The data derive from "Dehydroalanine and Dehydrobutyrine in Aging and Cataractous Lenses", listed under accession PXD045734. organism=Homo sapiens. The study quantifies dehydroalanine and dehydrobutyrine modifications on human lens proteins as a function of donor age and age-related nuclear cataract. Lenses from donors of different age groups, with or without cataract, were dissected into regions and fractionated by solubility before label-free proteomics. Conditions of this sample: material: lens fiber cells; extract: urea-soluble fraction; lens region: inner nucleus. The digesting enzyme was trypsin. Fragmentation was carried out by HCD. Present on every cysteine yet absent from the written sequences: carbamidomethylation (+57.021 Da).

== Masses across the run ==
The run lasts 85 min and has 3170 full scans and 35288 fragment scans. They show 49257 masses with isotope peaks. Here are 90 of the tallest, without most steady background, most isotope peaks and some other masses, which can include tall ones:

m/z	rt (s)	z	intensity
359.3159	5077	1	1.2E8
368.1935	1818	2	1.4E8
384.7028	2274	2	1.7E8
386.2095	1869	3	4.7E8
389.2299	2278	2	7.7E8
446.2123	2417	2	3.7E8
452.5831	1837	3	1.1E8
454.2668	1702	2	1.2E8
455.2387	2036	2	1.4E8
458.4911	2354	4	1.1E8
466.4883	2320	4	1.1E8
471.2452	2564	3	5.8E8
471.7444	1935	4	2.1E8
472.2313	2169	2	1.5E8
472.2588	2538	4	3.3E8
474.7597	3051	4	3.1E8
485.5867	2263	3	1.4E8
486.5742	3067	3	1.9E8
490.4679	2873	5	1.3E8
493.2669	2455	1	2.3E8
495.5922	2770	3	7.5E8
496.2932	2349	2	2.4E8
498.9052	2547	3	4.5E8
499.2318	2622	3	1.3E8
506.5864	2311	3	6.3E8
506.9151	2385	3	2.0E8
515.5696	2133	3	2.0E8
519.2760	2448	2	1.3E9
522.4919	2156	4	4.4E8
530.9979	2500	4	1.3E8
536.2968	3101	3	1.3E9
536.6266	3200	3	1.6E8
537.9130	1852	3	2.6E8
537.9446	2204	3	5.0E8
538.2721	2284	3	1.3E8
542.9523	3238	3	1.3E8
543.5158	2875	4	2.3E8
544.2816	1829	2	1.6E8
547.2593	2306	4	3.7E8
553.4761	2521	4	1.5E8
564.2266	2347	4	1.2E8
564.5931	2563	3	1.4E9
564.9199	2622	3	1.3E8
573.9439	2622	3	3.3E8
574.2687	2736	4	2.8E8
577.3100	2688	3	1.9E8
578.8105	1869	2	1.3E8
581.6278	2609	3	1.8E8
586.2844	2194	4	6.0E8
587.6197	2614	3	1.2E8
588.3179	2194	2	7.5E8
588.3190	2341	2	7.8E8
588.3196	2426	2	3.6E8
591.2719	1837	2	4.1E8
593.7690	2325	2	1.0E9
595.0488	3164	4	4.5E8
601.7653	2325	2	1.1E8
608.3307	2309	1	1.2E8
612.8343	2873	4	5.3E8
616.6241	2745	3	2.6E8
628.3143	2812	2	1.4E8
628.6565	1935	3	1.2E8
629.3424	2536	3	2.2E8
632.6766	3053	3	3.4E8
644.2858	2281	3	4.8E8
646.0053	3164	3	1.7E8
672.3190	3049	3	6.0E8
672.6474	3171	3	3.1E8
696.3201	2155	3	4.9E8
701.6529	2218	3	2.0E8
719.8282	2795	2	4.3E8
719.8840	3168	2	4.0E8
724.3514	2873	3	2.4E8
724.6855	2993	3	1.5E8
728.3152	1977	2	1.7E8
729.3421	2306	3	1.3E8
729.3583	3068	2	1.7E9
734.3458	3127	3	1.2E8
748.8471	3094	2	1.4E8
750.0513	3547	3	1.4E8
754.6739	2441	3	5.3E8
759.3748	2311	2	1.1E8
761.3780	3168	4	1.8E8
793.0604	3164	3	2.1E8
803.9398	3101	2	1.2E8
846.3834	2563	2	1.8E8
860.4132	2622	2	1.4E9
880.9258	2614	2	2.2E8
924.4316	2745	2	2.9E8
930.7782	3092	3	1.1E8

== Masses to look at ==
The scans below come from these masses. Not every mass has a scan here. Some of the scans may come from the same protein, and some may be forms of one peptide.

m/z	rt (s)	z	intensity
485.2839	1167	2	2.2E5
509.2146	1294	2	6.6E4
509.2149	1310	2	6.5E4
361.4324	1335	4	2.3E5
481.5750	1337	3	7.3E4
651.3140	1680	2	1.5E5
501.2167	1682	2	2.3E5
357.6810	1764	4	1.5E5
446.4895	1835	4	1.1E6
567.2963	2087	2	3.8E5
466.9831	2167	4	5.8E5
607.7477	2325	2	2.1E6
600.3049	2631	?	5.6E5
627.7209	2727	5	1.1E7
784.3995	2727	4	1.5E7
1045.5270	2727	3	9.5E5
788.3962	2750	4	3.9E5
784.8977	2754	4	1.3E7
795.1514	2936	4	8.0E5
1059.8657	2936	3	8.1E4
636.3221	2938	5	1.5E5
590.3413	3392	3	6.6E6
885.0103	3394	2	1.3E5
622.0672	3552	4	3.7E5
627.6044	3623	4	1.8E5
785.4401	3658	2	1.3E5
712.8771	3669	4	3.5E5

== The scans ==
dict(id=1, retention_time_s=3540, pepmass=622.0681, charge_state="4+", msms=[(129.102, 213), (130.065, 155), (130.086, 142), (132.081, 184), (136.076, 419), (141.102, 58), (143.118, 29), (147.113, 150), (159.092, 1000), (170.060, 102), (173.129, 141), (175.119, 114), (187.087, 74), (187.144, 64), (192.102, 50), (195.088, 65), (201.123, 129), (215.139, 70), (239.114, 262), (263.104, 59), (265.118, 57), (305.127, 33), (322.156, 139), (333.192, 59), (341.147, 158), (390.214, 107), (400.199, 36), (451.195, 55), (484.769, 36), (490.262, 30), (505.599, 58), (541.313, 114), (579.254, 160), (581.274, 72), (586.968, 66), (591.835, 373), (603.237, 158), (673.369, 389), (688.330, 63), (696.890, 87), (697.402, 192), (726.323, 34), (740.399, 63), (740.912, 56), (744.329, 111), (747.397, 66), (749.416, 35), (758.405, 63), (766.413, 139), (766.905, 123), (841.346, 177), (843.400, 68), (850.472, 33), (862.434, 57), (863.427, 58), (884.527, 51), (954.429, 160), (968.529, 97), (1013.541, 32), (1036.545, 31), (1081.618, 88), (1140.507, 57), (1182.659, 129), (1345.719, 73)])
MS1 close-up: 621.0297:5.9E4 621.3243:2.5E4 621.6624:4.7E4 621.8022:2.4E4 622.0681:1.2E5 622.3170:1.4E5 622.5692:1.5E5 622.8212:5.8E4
Annotation:
147.113 → y1+
333.192 → y2+
390.214 → y3+
697.402 → y6+
968.529 → y8+
484.769 → y8++
1081.618 → y9+
541.313 → y9++
1182.659 → y10+
591.835 → y10++
1345.719 → y11+
673.369 → y11++
766.413 → y12++
239.114 → b2+
451.195 → b4+
579.254 → b5+
726.323 → b6+
841.346 → b7+
954.429 → b8+
1140.507 → b9+
129.102 → y1-H2O+
130.086 → y1-NH3+
187.144 → internal TL-CO
215.139 → internal TL
263.104 → internal FN(+0.98)
265.118 → internal YT
341.147 → internal PDQ
603.237 → internal PDQFN(+0.98)
136.076 → immonium Y
159.092 → immonium W
Ranked matches:
1. THPDQFN(+0.98)LWYTLDRPPIGWK (near certain)

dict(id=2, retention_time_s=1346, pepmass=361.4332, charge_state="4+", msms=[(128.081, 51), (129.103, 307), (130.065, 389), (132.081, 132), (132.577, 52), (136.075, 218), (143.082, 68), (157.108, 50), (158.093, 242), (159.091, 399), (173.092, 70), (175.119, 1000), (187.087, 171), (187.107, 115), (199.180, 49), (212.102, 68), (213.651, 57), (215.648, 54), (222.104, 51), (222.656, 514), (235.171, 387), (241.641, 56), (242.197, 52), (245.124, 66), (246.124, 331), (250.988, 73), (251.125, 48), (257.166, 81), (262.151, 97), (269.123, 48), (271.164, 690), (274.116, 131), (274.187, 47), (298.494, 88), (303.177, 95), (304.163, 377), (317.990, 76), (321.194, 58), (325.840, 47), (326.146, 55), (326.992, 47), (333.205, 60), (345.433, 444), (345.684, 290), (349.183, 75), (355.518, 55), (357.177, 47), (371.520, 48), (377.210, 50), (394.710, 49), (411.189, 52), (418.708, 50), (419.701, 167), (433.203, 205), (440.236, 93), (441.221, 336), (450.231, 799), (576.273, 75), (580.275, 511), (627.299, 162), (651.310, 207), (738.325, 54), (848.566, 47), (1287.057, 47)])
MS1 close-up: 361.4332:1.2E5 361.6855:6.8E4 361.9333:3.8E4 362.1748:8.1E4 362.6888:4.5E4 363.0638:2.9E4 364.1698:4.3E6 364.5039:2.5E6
Annotation:
175.119 → y1+
304.163 → y2+
441.221 → y3+
627.299 → y4+
213.651 → b3++
271.164 → b4++
157.108 → y1-H2O+
158.093 → y1-NH3+
738.325 → y5-NH3+
242.197 → a2+
345.433 → precursor-CH4SO++++
357.177 → precursor-NH3++++
159.091 → immonium W
345.684 → precursor-CH4SO++++ iso1
Ranked matches:
1. RIRDM(+15.99)QWHQ(+0.98)R (near certain)

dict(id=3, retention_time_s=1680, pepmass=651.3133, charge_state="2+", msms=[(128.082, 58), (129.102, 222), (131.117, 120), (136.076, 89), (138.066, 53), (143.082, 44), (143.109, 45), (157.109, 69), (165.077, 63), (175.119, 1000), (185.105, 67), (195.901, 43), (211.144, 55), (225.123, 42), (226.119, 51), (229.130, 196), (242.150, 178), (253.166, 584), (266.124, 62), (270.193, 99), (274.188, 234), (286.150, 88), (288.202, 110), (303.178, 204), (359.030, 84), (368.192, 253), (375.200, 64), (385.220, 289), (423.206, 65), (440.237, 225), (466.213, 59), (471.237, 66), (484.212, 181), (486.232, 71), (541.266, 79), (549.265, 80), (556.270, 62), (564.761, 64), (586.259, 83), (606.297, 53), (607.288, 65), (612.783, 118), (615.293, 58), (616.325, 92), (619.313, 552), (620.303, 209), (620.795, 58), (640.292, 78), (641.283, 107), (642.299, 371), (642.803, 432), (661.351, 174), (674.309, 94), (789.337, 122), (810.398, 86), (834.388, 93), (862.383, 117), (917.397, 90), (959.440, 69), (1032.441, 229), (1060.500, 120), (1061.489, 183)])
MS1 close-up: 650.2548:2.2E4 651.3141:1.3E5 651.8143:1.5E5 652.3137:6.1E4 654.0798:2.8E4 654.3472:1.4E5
Annotation:
175.119 → y1+
303.178 → y2+
440.237 → y3+
642.299 → y4+
917.397 → y6+
1032.441 → y7+
270.193 → b2+
385.220 → b3+
862.383 → b6+
157.109 → y1-H2O+
286.150 → y2-NH3+
423.206 → y3-NH3+
586.259 → y8-NH3++
253.166 → b2-NH3+
368.192 → b3-NH3+
834.388 → a6+
619.313 → precursor-CH4SO++
642.803 → precursor-NH3++
266.124 → internal HQ
Ranked matches:
1. IRDM(+15.99)QW(+15.99)HQR (likely)

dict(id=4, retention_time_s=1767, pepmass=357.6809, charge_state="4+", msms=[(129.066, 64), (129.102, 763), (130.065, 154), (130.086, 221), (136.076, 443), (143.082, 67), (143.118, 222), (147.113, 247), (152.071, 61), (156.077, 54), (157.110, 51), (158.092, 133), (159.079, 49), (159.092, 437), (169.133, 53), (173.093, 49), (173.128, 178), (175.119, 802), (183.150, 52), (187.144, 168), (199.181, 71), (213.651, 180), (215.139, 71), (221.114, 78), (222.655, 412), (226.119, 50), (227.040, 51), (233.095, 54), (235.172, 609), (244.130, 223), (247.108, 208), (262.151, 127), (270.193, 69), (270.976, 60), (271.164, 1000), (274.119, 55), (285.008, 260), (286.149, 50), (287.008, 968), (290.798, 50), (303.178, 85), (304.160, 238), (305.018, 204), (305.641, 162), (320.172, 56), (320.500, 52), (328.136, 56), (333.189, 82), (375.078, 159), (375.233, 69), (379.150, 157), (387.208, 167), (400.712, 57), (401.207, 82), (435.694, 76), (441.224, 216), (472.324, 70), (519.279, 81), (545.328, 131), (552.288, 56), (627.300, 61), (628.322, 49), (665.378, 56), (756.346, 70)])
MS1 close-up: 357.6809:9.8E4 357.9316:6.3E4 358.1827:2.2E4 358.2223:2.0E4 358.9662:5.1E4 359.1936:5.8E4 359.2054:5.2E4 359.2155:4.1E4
Against scan 2, this peptide measures about 15.01 Da lighter. Recurring here: scan 2's b3++, b4++, y1+, y2+, y3+ and y4+.
Annotation:
175.119 → y1+
304.160 → y2+
441.224 → y3+
221.114 → y3++
627.300 → y4+
756.346 → y5+
270.193 → b2+
213.651 → b3++
271.164 → b4++
401.207 → b6++
157.110 → y1-H2O+
158.092 → y1-NH3+
286.149 → y2-H2O+
305.641 → y4-NH3++
159.092 → immonium W
Ranked matches:
1. RIRDMQ(+0.98)WHQ(+0.98)R (very likely)

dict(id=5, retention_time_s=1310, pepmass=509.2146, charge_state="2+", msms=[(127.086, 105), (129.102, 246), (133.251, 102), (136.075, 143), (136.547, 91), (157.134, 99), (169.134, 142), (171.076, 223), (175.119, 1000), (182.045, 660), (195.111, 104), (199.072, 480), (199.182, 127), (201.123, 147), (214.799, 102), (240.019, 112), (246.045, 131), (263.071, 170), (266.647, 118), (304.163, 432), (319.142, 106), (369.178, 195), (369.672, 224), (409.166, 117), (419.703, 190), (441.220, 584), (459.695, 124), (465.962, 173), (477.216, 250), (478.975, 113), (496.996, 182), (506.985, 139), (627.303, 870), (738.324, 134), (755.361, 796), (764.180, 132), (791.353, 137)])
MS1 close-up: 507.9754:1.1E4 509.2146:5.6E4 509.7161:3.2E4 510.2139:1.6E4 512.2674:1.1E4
Compared with scan 2, the neutral mass is about 425.29 Da lighter. Recurring here: that scan's y1+, y2+, y3+ and y4+.
Annotation:
175.119 → y1+
304.163 → y2+
441.220 → y3+
627.303 → y4+
755.361 → y5+
263.071 → b2+
369.672 → y5-NH3++
199.072 → b2-CH4SO+
477.216 → precursor-CH4SO++
Ranked matches:
1. DM(+15.99)QWHQ(+0.98)R (near certain)

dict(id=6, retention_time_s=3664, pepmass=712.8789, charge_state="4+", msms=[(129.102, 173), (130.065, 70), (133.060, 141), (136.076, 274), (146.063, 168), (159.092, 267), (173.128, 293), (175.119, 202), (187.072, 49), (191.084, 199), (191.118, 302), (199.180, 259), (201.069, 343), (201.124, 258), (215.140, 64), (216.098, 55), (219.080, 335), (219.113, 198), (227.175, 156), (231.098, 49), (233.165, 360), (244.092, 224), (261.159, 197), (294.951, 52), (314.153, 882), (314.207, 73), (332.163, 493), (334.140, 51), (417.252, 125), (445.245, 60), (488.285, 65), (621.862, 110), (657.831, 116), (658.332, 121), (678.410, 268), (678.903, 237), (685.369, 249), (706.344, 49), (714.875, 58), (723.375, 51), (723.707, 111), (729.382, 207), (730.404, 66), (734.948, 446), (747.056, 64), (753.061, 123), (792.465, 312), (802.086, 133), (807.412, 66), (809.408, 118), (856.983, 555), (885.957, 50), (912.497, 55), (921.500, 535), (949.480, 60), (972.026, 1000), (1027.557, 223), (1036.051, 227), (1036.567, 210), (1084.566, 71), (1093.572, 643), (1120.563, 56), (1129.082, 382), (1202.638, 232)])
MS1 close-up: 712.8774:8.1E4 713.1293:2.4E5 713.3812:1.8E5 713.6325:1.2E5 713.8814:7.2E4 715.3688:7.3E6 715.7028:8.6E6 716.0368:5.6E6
Annotation:
175.119 → y1+
488.285 → y4+
730.404 → y6+
621.862 → y10++
678.410 → y11++
734.948 → y12++
792.465 → y13++
856.983 → y14++
921.500 → y15++
972.026 → y16++
1036.051 → y17++
1093.572 → y18++
729.382 → y18+++
1129.082 → y19++
753.061 → y19+++
1202.638 → y20++
802.086 → y20+++
219.080 → b2+
332.163 → b3+
445.245 → b4+
912.497 → y15-H2O++
1027.557 → y17-NH3++
1084.566 → y18-H2O++
1120.563 → y19-NH3++
201.069 → b2-H2O+
314.153 → b3-H2O+
191.084 → a2+
417.252 → a4+
173.128 → internal SL-CO
187.072 → internal AN(+0.98)
191.118 → internal FA-CO
199.180 → internal LI-CO
201.124 → internal SL
216.098 → internal N(+0.98)Q-CO
219.113 → internal FA
227.175 → internal LI
231.098 → internal TE
233.165 → internal IF-CO
244.092 → internal N(+0.98)Q
261.159 → internal IF
314.207 → internal SLI
334.140 → internal FAN(+0.98)
Ranked matches:
1. MSLIFAN(+0.98)QTEEDILVRKELEEIAR (very likely)
2. MSLIFANQ(+0.98)TEEDILVRKELEEIAR (long shot)

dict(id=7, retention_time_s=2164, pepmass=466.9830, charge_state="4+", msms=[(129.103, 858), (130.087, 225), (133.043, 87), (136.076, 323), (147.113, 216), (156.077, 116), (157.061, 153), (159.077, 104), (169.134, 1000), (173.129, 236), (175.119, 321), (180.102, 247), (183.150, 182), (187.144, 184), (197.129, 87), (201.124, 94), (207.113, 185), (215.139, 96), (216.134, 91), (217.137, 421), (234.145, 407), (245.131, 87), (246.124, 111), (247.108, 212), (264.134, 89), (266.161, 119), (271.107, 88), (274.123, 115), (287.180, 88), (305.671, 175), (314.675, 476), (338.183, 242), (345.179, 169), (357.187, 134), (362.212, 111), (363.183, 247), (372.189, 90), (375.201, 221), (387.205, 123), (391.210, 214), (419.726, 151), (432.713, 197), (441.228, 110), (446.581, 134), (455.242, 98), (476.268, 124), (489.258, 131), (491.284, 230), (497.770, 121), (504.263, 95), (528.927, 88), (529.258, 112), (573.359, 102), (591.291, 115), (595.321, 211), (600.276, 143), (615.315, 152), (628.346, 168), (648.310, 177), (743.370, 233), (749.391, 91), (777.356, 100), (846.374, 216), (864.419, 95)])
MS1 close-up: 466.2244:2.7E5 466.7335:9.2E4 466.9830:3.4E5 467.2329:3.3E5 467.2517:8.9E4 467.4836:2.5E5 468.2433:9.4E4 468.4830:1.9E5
Annotation: no assignments
Ranked matches: unassigned

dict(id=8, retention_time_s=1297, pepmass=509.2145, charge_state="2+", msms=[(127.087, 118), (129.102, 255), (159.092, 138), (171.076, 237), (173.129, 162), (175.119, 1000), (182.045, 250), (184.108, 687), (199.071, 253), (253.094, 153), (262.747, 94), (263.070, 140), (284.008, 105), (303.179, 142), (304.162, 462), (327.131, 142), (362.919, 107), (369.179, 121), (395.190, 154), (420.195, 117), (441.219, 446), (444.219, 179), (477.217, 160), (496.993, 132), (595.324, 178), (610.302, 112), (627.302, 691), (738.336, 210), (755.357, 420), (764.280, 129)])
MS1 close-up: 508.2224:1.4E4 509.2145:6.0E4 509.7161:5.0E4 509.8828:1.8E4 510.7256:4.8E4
The same precursor as scan 5 and at about the same time. Shared peaks include scan 5's b2+, y1+, y2+, y3+, y4+ and y5+.
Annotation:
175.119 → y1+
304.162 → y2+
441.219 → y3+
627.302 → y4+
755.357 → y5+
263.070 → b2+
738.336 → y5-NH3+
199.071 → b2-CH4SO+
327.131 → b3-CH4SO+
477.217 → precursor-CH4SO++
159.092 → immonium W
Ranked matches:
1. DM(+15.99)QWHQ(+0.98)R (near certain)

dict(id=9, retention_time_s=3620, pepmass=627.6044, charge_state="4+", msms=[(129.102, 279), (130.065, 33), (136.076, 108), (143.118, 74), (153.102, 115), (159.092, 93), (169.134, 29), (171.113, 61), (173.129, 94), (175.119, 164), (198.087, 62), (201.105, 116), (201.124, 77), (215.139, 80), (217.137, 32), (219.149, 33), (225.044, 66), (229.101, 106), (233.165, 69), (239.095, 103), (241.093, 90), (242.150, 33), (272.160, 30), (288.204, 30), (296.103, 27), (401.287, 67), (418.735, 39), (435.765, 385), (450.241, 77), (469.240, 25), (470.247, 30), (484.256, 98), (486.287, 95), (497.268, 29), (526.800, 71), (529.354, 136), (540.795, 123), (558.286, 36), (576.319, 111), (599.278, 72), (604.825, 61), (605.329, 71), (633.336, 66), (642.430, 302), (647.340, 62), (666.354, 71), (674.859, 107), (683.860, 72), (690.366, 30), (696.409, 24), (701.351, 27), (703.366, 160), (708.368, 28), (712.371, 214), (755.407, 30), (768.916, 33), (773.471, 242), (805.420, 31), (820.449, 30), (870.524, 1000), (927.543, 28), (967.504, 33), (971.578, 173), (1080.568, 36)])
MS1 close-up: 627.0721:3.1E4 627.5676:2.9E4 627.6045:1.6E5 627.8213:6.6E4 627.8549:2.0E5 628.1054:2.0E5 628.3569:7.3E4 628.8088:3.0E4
Annotation:
175.119 → y1+
288.204 → y2+
401.287 → y3+
642.430 → y5+
773.471 → y6+
870.524 → y7+
435.765 → y7++
971.578 → y8+
486.287 → y8++
666.354 → b6+
418.735 → b8++
967.504 → b9+
484.256 → b9++
540.795 → b10++
576.319 → b11++
604.825 → b12++
633.336 → b13++
683.860 → b14++
712.371 → b15++
768.916 → b16++
674.859 → b14-H2O++
703.366 → b15-H2O++
143.118 → internal LG-CO
171.113 → internal LG
201.105 → internal PM-CO
215.139 → internal TL
229.101 → internal PM
242.150 → internal LQ
272.160 → internal TGI
470.247 → internal PMLQ
696.409 → internal PMLQLI
605.329 → b12++ iso1
Ranked matches:
1. KTLADHLGMIAGGTGITPMLQLIR (near certain)

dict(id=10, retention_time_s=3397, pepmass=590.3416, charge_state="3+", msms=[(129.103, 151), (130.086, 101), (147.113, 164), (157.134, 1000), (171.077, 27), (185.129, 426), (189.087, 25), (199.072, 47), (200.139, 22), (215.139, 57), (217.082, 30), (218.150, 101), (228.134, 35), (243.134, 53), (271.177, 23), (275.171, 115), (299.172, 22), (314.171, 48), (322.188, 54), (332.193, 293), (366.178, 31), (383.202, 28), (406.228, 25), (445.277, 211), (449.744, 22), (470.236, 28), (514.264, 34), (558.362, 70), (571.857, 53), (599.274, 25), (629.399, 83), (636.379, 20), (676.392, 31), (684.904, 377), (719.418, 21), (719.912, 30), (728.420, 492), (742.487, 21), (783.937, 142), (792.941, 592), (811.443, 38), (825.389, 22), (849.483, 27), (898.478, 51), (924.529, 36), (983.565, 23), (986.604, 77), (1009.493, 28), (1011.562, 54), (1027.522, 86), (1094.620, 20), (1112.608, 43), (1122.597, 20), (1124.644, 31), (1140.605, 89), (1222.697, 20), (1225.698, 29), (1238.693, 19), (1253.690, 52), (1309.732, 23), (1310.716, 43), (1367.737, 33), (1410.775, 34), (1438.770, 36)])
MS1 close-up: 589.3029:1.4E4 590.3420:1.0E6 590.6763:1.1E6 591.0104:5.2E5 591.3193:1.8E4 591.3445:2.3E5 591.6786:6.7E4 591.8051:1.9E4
Annotation:
147.113 → y1+
218.150 → y2+
275.171 → y3+
332.193 → y4+
445.277 → y5+
558.362 → y6+
629.399 → y7+
742.487 → y8+
986.604 → y10+
571.857 → y11++
636.379 → y12++
684.904 → y13++
728.420 → y14++
792.941 → y15++
849.483 → y16++
185.129 → b2+
314.171 → b3+
1027.522 → b9+
514.264 → b9++
1140.605 → b10+
129.103 → y1-H2O+
130.086 → y1-NH3+
200.139 → y2-H2O+
676.392 → y13-NH3++
719.912 → y14-NH3++
783.937 → y15-H2O++
383.202 → b7-H2O++
1122.597 → b10-H2O+
157.134 → a2+
1112.608 → a10+
189.087 → internal ES-CO
199.072 → internal ES-H2O
215.139 → internal LE-CO
217.082 → internal ES
228.134 → internal LGG
243.134 → internal LE
299.172 → internal LGGA
470.236 → internal SPER
Ranked matches:
1. ALESPERPFLAILGGAK (near certain)

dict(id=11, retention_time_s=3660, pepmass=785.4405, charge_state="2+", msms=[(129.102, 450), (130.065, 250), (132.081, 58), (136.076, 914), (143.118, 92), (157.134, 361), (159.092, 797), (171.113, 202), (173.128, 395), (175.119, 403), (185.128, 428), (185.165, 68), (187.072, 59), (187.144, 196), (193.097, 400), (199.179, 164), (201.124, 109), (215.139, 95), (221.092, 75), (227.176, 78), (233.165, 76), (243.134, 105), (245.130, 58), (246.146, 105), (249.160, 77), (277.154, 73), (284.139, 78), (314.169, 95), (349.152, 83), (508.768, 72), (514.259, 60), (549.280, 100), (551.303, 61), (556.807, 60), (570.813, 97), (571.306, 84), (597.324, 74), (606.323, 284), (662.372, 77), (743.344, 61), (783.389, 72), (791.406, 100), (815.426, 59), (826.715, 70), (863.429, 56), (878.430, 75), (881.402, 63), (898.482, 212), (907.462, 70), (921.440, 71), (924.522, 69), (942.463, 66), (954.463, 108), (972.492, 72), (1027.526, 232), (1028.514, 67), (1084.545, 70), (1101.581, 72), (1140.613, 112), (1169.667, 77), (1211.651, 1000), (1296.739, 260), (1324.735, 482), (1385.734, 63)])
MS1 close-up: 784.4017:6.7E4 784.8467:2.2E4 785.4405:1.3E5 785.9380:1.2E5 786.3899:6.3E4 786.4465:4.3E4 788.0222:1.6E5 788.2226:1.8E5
Relative to scan 10, the neutral mass is about 199.14 Da lighter. Shared peaks include scan 10's b2+, b3+, b9+, b9++ and b10+. Moved by the same mass: scan 10's y5+ to 246.146 (y3+ here).
Annotation:
246.146 → y3+
1169.667 → y11+
1385.734 → y13+
185.128 → b2+
314.169 → b3+
783.389 → b7+
1027.526 → b9+
514.259 → b9++
1140.613 → b10+
570.813 → b10++
1211.651 → b11+
606.323 → b11++
1324.735 → b12+
863.429 → b8-NH3+
597.324 → b11-H2O++
157.134 → a2+
1296.739 → a12+
Ranked matches:
1. ALESPERPFLAILGG (near certain)

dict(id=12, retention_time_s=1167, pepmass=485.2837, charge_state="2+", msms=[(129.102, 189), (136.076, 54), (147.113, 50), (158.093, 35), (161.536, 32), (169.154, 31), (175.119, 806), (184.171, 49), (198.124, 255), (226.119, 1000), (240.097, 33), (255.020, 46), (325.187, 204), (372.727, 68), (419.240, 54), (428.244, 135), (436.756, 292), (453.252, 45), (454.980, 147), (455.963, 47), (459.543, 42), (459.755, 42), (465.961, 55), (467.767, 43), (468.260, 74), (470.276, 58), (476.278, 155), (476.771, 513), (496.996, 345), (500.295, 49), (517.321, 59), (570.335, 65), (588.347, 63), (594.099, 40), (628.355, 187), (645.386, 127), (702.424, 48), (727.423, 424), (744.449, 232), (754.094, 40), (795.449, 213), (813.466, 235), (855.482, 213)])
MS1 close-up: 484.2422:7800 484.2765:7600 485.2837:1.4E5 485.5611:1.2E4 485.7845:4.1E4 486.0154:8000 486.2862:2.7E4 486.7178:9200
Annotation:
175.119 → y1+
517.321 → y4+
645.386 → y5+
744.449 → y6+
372.727 → y6++
436.756 → y7++
226.119 → b2+
325.187 → b3+
795.449 → b7+
158.093 → y1-NH3+
500.295 → y4-NH3+
628.355 → y5-NH3+
727.423 → y6-NH3+
855.482 → y7-NH3+
428.244 → y7-NH3++
198.124 → a2+
476.278 → precursor-H2O++
476.771 → precursor-NH3++
Ranked matches:
1. PQVQSVRR (near certain)

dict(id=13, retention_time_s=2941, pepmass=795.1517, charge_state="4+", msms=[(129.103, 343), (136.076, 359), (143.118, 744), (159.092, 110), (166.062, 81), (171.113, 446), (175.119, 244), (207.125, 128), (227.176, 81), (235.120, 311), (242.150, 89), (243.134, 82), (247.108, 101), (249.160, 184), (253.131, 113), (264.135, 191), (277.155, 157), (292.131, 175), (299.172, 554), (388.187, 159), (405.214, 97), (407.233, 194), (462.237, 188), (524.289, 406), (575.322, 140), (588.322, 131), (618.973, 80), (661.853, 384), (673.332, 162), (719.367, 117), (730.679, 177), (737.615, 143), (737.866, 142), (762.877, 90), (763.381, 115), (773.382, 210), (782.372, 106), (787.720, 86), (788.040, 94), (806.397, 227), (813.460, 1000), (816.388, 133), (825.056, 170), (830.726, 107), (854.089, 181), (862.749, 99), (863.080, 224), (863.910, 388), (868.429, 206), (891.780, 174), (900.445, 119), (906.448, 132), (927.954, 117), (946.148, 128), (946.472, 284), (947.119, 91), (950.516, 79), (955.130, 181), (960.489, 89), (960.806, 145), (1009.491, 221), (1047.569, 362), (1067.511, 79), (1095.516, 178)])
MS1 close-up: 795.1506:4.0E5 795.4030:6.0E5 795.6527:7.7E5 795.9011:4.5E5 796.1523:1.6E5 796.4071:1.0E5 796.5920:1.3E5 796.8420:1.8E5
Annotation:
175.119 → y1+
813.460 → y7+
407.233 → y7++
950.516 → y8+
1047.569 → y9+
524.289 → y9++
588.322 → y11++
661.853 → y12++
719.367 → y13++
762.877 → y14++
806.397 → y15++
863.910 → y16++
927.954 → y17++
618.973 → y17+++
1009.491 → y18++
673.332 → y18+++
1095.516 → y20++
730.679 → y20+++
787.720 → y21+++
830.726 → y22+++
868.429 → y23+++
171.113 → b2+
299.172 → b3+
462.237 → b4+
575.322 → b5+
143.118 → a2+
207.125 → internal PH-CO
227.176 → internal LL
235.120 → internal PH
242.150 → internal LQ
243.134 → internal LE
249.160 → internal YL-CO
264.135 → internal QY-CO
277.155 → internal YL
292.131 → internal QY
405.214 → internal LQY
136.076 → immonium Y
763.381 → y14++ iso1
Ranked matches:
1. GLQYLLEK(+43.01)GDYKDSSDFGAPHPQVQSVR (very likely)

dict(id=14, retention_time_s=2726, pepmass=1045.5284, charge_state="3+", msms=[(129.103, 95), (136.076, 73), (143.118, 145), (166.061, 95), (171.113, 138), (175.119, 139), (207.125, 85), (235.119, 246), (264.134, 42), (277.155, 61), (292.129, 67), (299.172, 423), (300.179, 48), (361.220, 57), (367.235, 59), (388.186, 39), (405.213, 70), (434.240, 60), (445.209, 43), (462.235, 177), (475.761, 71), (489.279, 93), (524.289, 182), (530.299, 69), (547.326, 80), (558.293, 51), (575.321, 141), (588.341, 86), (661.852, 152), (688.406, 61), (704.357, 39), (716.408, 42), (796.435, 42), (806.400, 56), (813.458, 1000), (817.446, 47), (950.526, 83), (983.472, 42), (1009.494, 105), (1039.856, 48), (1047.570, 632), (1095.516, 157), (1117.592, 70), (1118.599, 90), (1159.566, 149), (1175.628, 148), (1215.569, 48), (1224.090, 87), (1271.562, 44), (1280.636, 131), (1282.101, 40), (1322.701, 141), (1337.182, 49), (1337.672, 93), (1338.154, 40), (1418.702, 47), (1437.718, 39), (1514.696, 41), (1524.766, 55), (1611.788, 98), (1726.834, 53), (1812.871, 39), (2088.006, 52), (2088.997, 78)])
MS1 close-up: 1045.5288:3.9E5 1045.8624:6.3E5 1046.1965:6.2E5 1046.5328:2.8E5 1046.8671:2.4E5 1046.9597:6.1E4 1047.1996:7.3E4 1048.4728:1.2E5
Relative to scan 13, this peptide measures about 43.01 Da lighter. The peaks in common include scan 13's y7+, y8+, y9+, y9++, y12++, y15++, y18++ and y20++.
Annotation:
175.119 → y1+
361.220 → y3+
489.279 → y4+
588.341 → y5+
716.408 → y6+
813.458 → y7+
950.526 → y8+
475.761 → y8++
1047.570 → y9+
524.289 → y9++
1118.599 → y10+
1175.628 → y11+
1322.701 → y12+
661.852 → y12++
1437.718 → y13+
1524.766 → y14+
1611.788 → y15+
806.400 → y15++
1009.494 → y18++
1095.516 → y20++
1159.566 → y21++
1224.090 → y22++
1337.182 → y24++
1418.702 → y25++
171.113 → b2+
299.172 → b3+
462.235 → b4+
575.321 → b5+
688.406 → b6+
817.446 → b7+
1117.592 → b10+
1812.871 → b16+
2088.006 → b19+
796.435 → y7-NH3+
1215.569 → y22-NH3++
445.209 → b4-NH3+
558.293 → b5-NH3+
143.118 → a2+
434.240 → a4+
547.326 → a5+
1039.856 → precursor-NH3+++
207.125 → internal PH-CO
235.119 → internal PH
264.134 → internal QY-CO
277.155 → internal YL
292.129 → internal QY
405.213 → internal LQY
136.076 → immonium Y
2088.997 → b19+ iso1
Ranked matches:
1. GLQYLLEKGDYKDSSDFGAPHPQVQSVR (near certain)

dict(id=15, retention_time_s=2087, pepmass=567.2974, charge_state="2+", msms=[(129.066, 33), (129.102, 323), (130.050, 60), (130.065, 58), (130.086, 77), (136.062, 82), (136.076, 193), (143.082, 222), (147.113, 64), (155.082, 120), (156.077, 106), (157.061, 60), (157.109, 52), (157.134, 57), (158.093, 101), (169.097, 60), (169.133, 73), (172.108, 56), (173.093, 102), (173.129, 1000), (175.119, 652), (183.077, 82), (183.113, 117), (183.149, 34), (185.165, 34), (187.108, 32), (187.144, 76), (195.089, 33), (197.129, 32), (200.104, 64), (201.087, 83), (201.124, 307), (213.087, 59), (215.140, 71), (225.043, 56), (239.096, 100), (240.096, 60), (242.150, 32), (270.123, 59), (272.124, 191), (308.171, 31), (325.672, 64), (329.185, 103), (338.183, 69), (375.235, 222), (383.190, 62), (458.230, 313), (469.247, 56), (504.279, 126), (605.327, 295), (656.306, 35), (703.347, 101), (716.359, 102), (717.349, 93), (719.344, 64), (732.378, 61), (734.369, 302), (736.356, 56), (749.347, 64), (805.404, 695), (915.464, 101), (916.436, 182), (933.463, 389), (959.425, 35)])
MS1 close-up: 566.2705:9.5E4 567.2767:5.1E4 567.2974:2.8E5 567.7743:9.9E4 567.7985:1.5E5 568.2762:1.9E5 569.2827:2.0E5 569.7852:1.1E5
Annotation:
175.119 → y1+
504.279 → y4+
734.369 → y6+
805.404 → y7+
933.463 → y8+
201.124 → b2+
329.185 → b3+
717.349 → b7+
157.109 → y1-H2O+
158.093 → y1-NH3+
716.359 → y6-H2O+
916.436 → y8-NH3+
458.230 → y8-H2O++
183.113 → b2-H2O+
383.190 → b4-NH3+
173.129 → a2+
155.082 → internal AT-H2O
172.108 → internal QA-CO
173.093 → internal AT
200.104 → internal QA
242.150 → internal LQ
Ranked matches:
1. SLQATESELR (very likely)
2. SLQAETSELR (long shot)

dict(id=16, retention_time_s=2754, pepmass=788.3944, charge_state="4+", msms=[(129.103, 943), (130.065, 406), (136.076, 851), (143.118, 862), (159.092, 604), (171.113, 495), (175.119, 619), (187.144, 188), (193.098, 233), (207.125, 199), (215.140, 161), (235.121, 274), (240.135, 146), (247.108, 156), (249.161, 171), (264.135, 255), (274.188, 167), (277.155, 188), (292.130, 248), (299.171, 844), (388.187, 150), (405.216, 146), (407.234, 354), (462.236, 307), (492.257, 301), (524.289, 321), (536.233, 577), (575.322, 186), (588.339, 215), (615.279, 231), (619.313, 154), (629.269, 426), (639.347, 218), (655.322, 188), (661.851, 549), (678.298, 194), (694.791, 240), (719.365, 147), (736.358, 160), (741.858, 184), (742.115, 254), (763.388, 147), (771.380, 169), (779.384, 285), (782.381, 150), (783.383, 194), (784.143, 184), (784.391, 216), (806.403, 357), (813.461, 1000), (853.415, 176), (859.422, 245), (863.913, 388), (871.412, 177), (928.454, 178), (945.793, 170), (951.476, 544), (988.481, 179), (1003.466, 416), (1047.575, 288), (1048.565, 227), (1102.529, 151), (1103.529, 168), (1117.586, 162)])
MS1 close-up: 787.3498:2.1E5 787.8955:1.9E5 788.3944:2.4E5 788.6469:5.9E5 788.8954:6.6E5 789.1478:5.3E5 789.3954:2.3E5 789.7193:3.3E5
Annotation: no assignments
Ranked matches: no peptide assigned

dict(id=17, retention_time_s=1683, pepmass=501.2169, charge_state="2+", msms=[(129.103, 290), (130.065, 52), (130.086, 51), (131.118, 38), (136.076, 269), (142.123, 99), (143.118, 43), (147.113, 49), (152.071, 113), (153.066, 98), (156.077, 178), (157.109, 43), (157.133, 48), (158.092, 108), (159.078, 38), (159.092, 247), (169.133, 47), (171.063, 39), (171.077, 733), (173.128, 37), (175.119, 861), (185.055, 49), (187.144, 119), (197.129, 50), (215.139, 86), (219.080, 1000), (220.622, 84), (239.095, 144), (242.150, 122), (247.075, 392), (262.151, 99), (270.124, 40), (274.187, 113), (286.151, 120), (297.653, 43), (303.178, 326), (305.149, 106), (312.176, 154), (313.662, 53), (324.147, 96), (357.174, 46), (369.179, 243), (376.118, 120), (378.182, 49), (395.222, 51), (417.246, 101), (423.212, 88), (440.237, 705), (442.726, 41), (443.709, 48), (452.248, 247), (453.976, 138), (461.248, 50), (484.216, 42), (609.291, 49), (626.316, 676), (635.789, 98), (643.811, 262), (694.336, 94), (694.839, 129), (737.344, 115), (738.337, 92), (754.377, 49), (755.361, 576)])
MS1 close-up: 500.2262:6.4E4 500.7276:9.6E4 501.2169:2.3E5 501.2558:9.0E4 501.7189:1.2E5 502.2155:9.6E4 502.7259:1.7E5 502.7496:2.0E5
Against scan 8, the neutral mass is about 16.00 Da lighter. The peaks in common include scan 8's y1+ and y5+. Shifted by that mass: that scan's b2+ to 247.075.
Annotation:
175.119 → y1+
303.178 → y2+
440.237 → y3+
626.316 → y4+
313.662 → y4++
755.361 → y5+
378.182 → y5++
443.709 → y6++
247.075 → b2+
376.118 → b3+
157.109 → y1-H2O+
158.092 → y1-NH3+
286.151 → y2-NH3+
423.212 → y3-NH3+
609.291 → y4-NH3+
305.149 → y4-NH3++
738.337 → y5-NH3+
219.080 → a2+
324.147 → internal WH
159.092 → immonium W
Ranked matches:
1. DMQ(+0.98)WHQR (near certain)

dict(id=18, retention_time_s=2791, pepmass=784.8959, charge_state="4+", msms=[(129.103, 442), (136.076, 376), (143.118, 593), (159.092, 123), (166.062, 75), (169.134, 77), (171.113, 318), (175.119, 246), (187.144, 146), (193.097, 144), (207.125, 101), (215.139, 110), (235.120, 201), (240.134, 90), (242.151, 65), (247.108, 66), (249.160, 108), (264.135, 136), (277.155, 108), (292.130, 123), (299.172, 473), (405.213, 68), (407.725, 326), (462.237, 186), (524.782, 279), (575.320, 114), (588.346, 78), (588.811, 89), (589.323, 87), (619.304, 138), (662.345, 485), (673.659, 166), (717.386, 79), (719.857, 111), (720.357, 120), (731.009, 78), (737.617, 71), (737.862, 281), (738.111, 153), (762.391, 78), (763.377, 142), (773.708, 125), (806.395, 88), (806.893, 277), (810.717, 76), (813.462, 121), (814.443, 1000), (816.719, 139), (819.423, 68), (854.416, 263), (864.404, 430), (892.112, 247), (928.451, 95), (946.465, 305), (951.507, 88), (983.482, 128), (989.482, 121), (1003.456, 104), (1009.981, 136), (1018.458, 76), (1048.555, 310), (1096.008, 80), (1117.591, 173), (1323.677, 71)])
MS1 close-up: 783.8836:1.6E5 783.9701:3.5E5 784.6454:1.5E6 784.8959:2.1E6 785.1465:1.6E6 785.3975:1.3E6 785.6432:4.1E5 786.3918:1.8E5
Annotation:
175.119 → y1+
717.386 → y6+
814.443 → y7+
407.725 → y7++
951.507 → y8+
1048.555 → y9+
524.782 → y9++
588.811 → y11++
1323.677 → y12+
662.345 → y12++
719.857 → y13++
763.377 → y14++
806.893 → y15++
864.404 → y16++
928.451 → y17++
619.304 → y17+++
1009.981 → y18++
673.659 → y18+++
1096.008 → y20++
731.009 → y20+++
773.708 → y21+++
816.719 → y22+++
854.416 → y23+++
892.112 → y24+++
946.465 → y25+++
171.113 → b2+
299.172 → b3+
462.237 → b4+
575.320 → b5+
1117.591 → b10+
762.391 → b13++
143.118 → a2+
207.125 → internal PH-CO
235.120 → internal PH
242.151 → internal LQ
249.160 → internal YL-CO
264.135 → internal QY-CO
277.155 → internal YL
292.130 → internal QY
405.213 → internal LQY
136.076 → immonium Y
720.357 → y13++ iso1
Ranked matches:
1. GLQYLLEKGDYKDSSDFGAPHPQVQ(+0.98)SVR selected as M+1 (very likely)

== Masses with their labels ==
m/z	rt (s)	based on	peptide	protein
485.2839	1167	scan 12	PQVQSVRR	CRYBB2
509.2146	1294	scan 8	DM(+15.99)QWHQ(+0.98)R	CRYBB2
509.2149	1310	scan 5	DM(+15.99)QWHQ(+0.98)R	CRYBB2
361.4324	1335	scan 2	RIRDM(+15.99)QWHQ(+0.98)R	CRYBB2
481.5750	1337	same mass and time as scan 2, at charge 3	RIRDM(+15.99)QWHQ(+0.98)R	CRYBB2
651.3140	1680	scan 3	IRDM(+15.99)QW(+15.99)HQR (uncertain)	CRYBB2, if the peptide is right
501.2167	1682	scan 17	DMQ(+0.98)WHQR	CRYBB2
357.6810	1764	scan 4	RIRDMQ(+0.98)WHQ(+0.98)R	CRYBB2
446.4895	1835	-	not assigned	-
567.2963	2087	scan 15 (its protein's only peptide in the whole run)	SLQATESELR	CROCC (rests on one peptide)
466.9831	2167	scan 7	not assigned	-
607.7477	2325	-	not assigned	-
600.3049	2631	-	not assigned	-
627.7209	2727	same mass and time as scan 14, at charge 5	GLQYLLEKGDYKDSSDFGAPHPQVQSVR	CRYBB2
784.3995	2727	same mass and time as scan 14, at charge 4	GLQYLLEKGDYKDSSDFGAPHPQVQSVR	CRYBB2
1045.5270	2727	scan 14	GLQYLLEKGDYKDSSDFGAPHPQVQSVR	CRYBB2
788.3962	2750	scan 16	not assigned	-
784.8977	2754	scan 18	GLQYLLEKGDYKDSSDFGAPHPQVQ(+0.98)SVR selected as M+1	CRYBB2
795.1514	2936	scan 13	GLQYLLEK(+43.01)GDYKDSSDFGAPHPQVQSVR	CRYBB2
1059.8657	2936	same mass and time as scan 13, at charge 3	GLQYLLEK(+43.01)GDYKDSSDFGAPHPQVQSVR	CRYBB2
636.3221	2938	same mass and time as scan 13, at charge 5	GLQYLLEK(+43.01)GDYKDSSDFGAPHPQVQSVR	CRYBB2
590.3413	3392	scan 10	ALESPERPFLAILGGAK	PGK1
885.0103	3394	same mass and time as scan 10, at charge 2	ALESPERPFLAILGGAK	PGK1
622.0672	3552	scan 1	THPDQFN(+0.98)LWYTLDRPPIGWK	CYB5R2
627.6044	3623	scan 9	KTLADHLGMIAGGTGITPMLQLIR	CYB5R2
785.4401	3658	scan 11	ALESPERPFLAILGG	PGK1
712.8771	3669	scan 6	MSLIFAN(+0.98)QTEEDILVRKELEEIAR (site uncertain)	CYB5R2

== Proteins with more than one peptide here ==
- Scans 1, 6 and 9: 3 peptides of NADH-cytochrome b5 reductase 2 (CYB5R2, Q6BCY4). These scans cover residues 144-167 and 179-222 of its 276 residues.
- Scans 2, 4, 5, 8, 12, 13, 14, 17 and 18: 4 peptides of Beta-crystallin B2 (CRYBB2, P43320). These scans cover residues 161-198 of its 205 residues. Scan 3 may belong here too.
- Scans 10 and 11: 2 peptides of Phosphoglycerate kinase 1 (PGK1, P00558). These scans cover residues 200-216 of its 417 residues.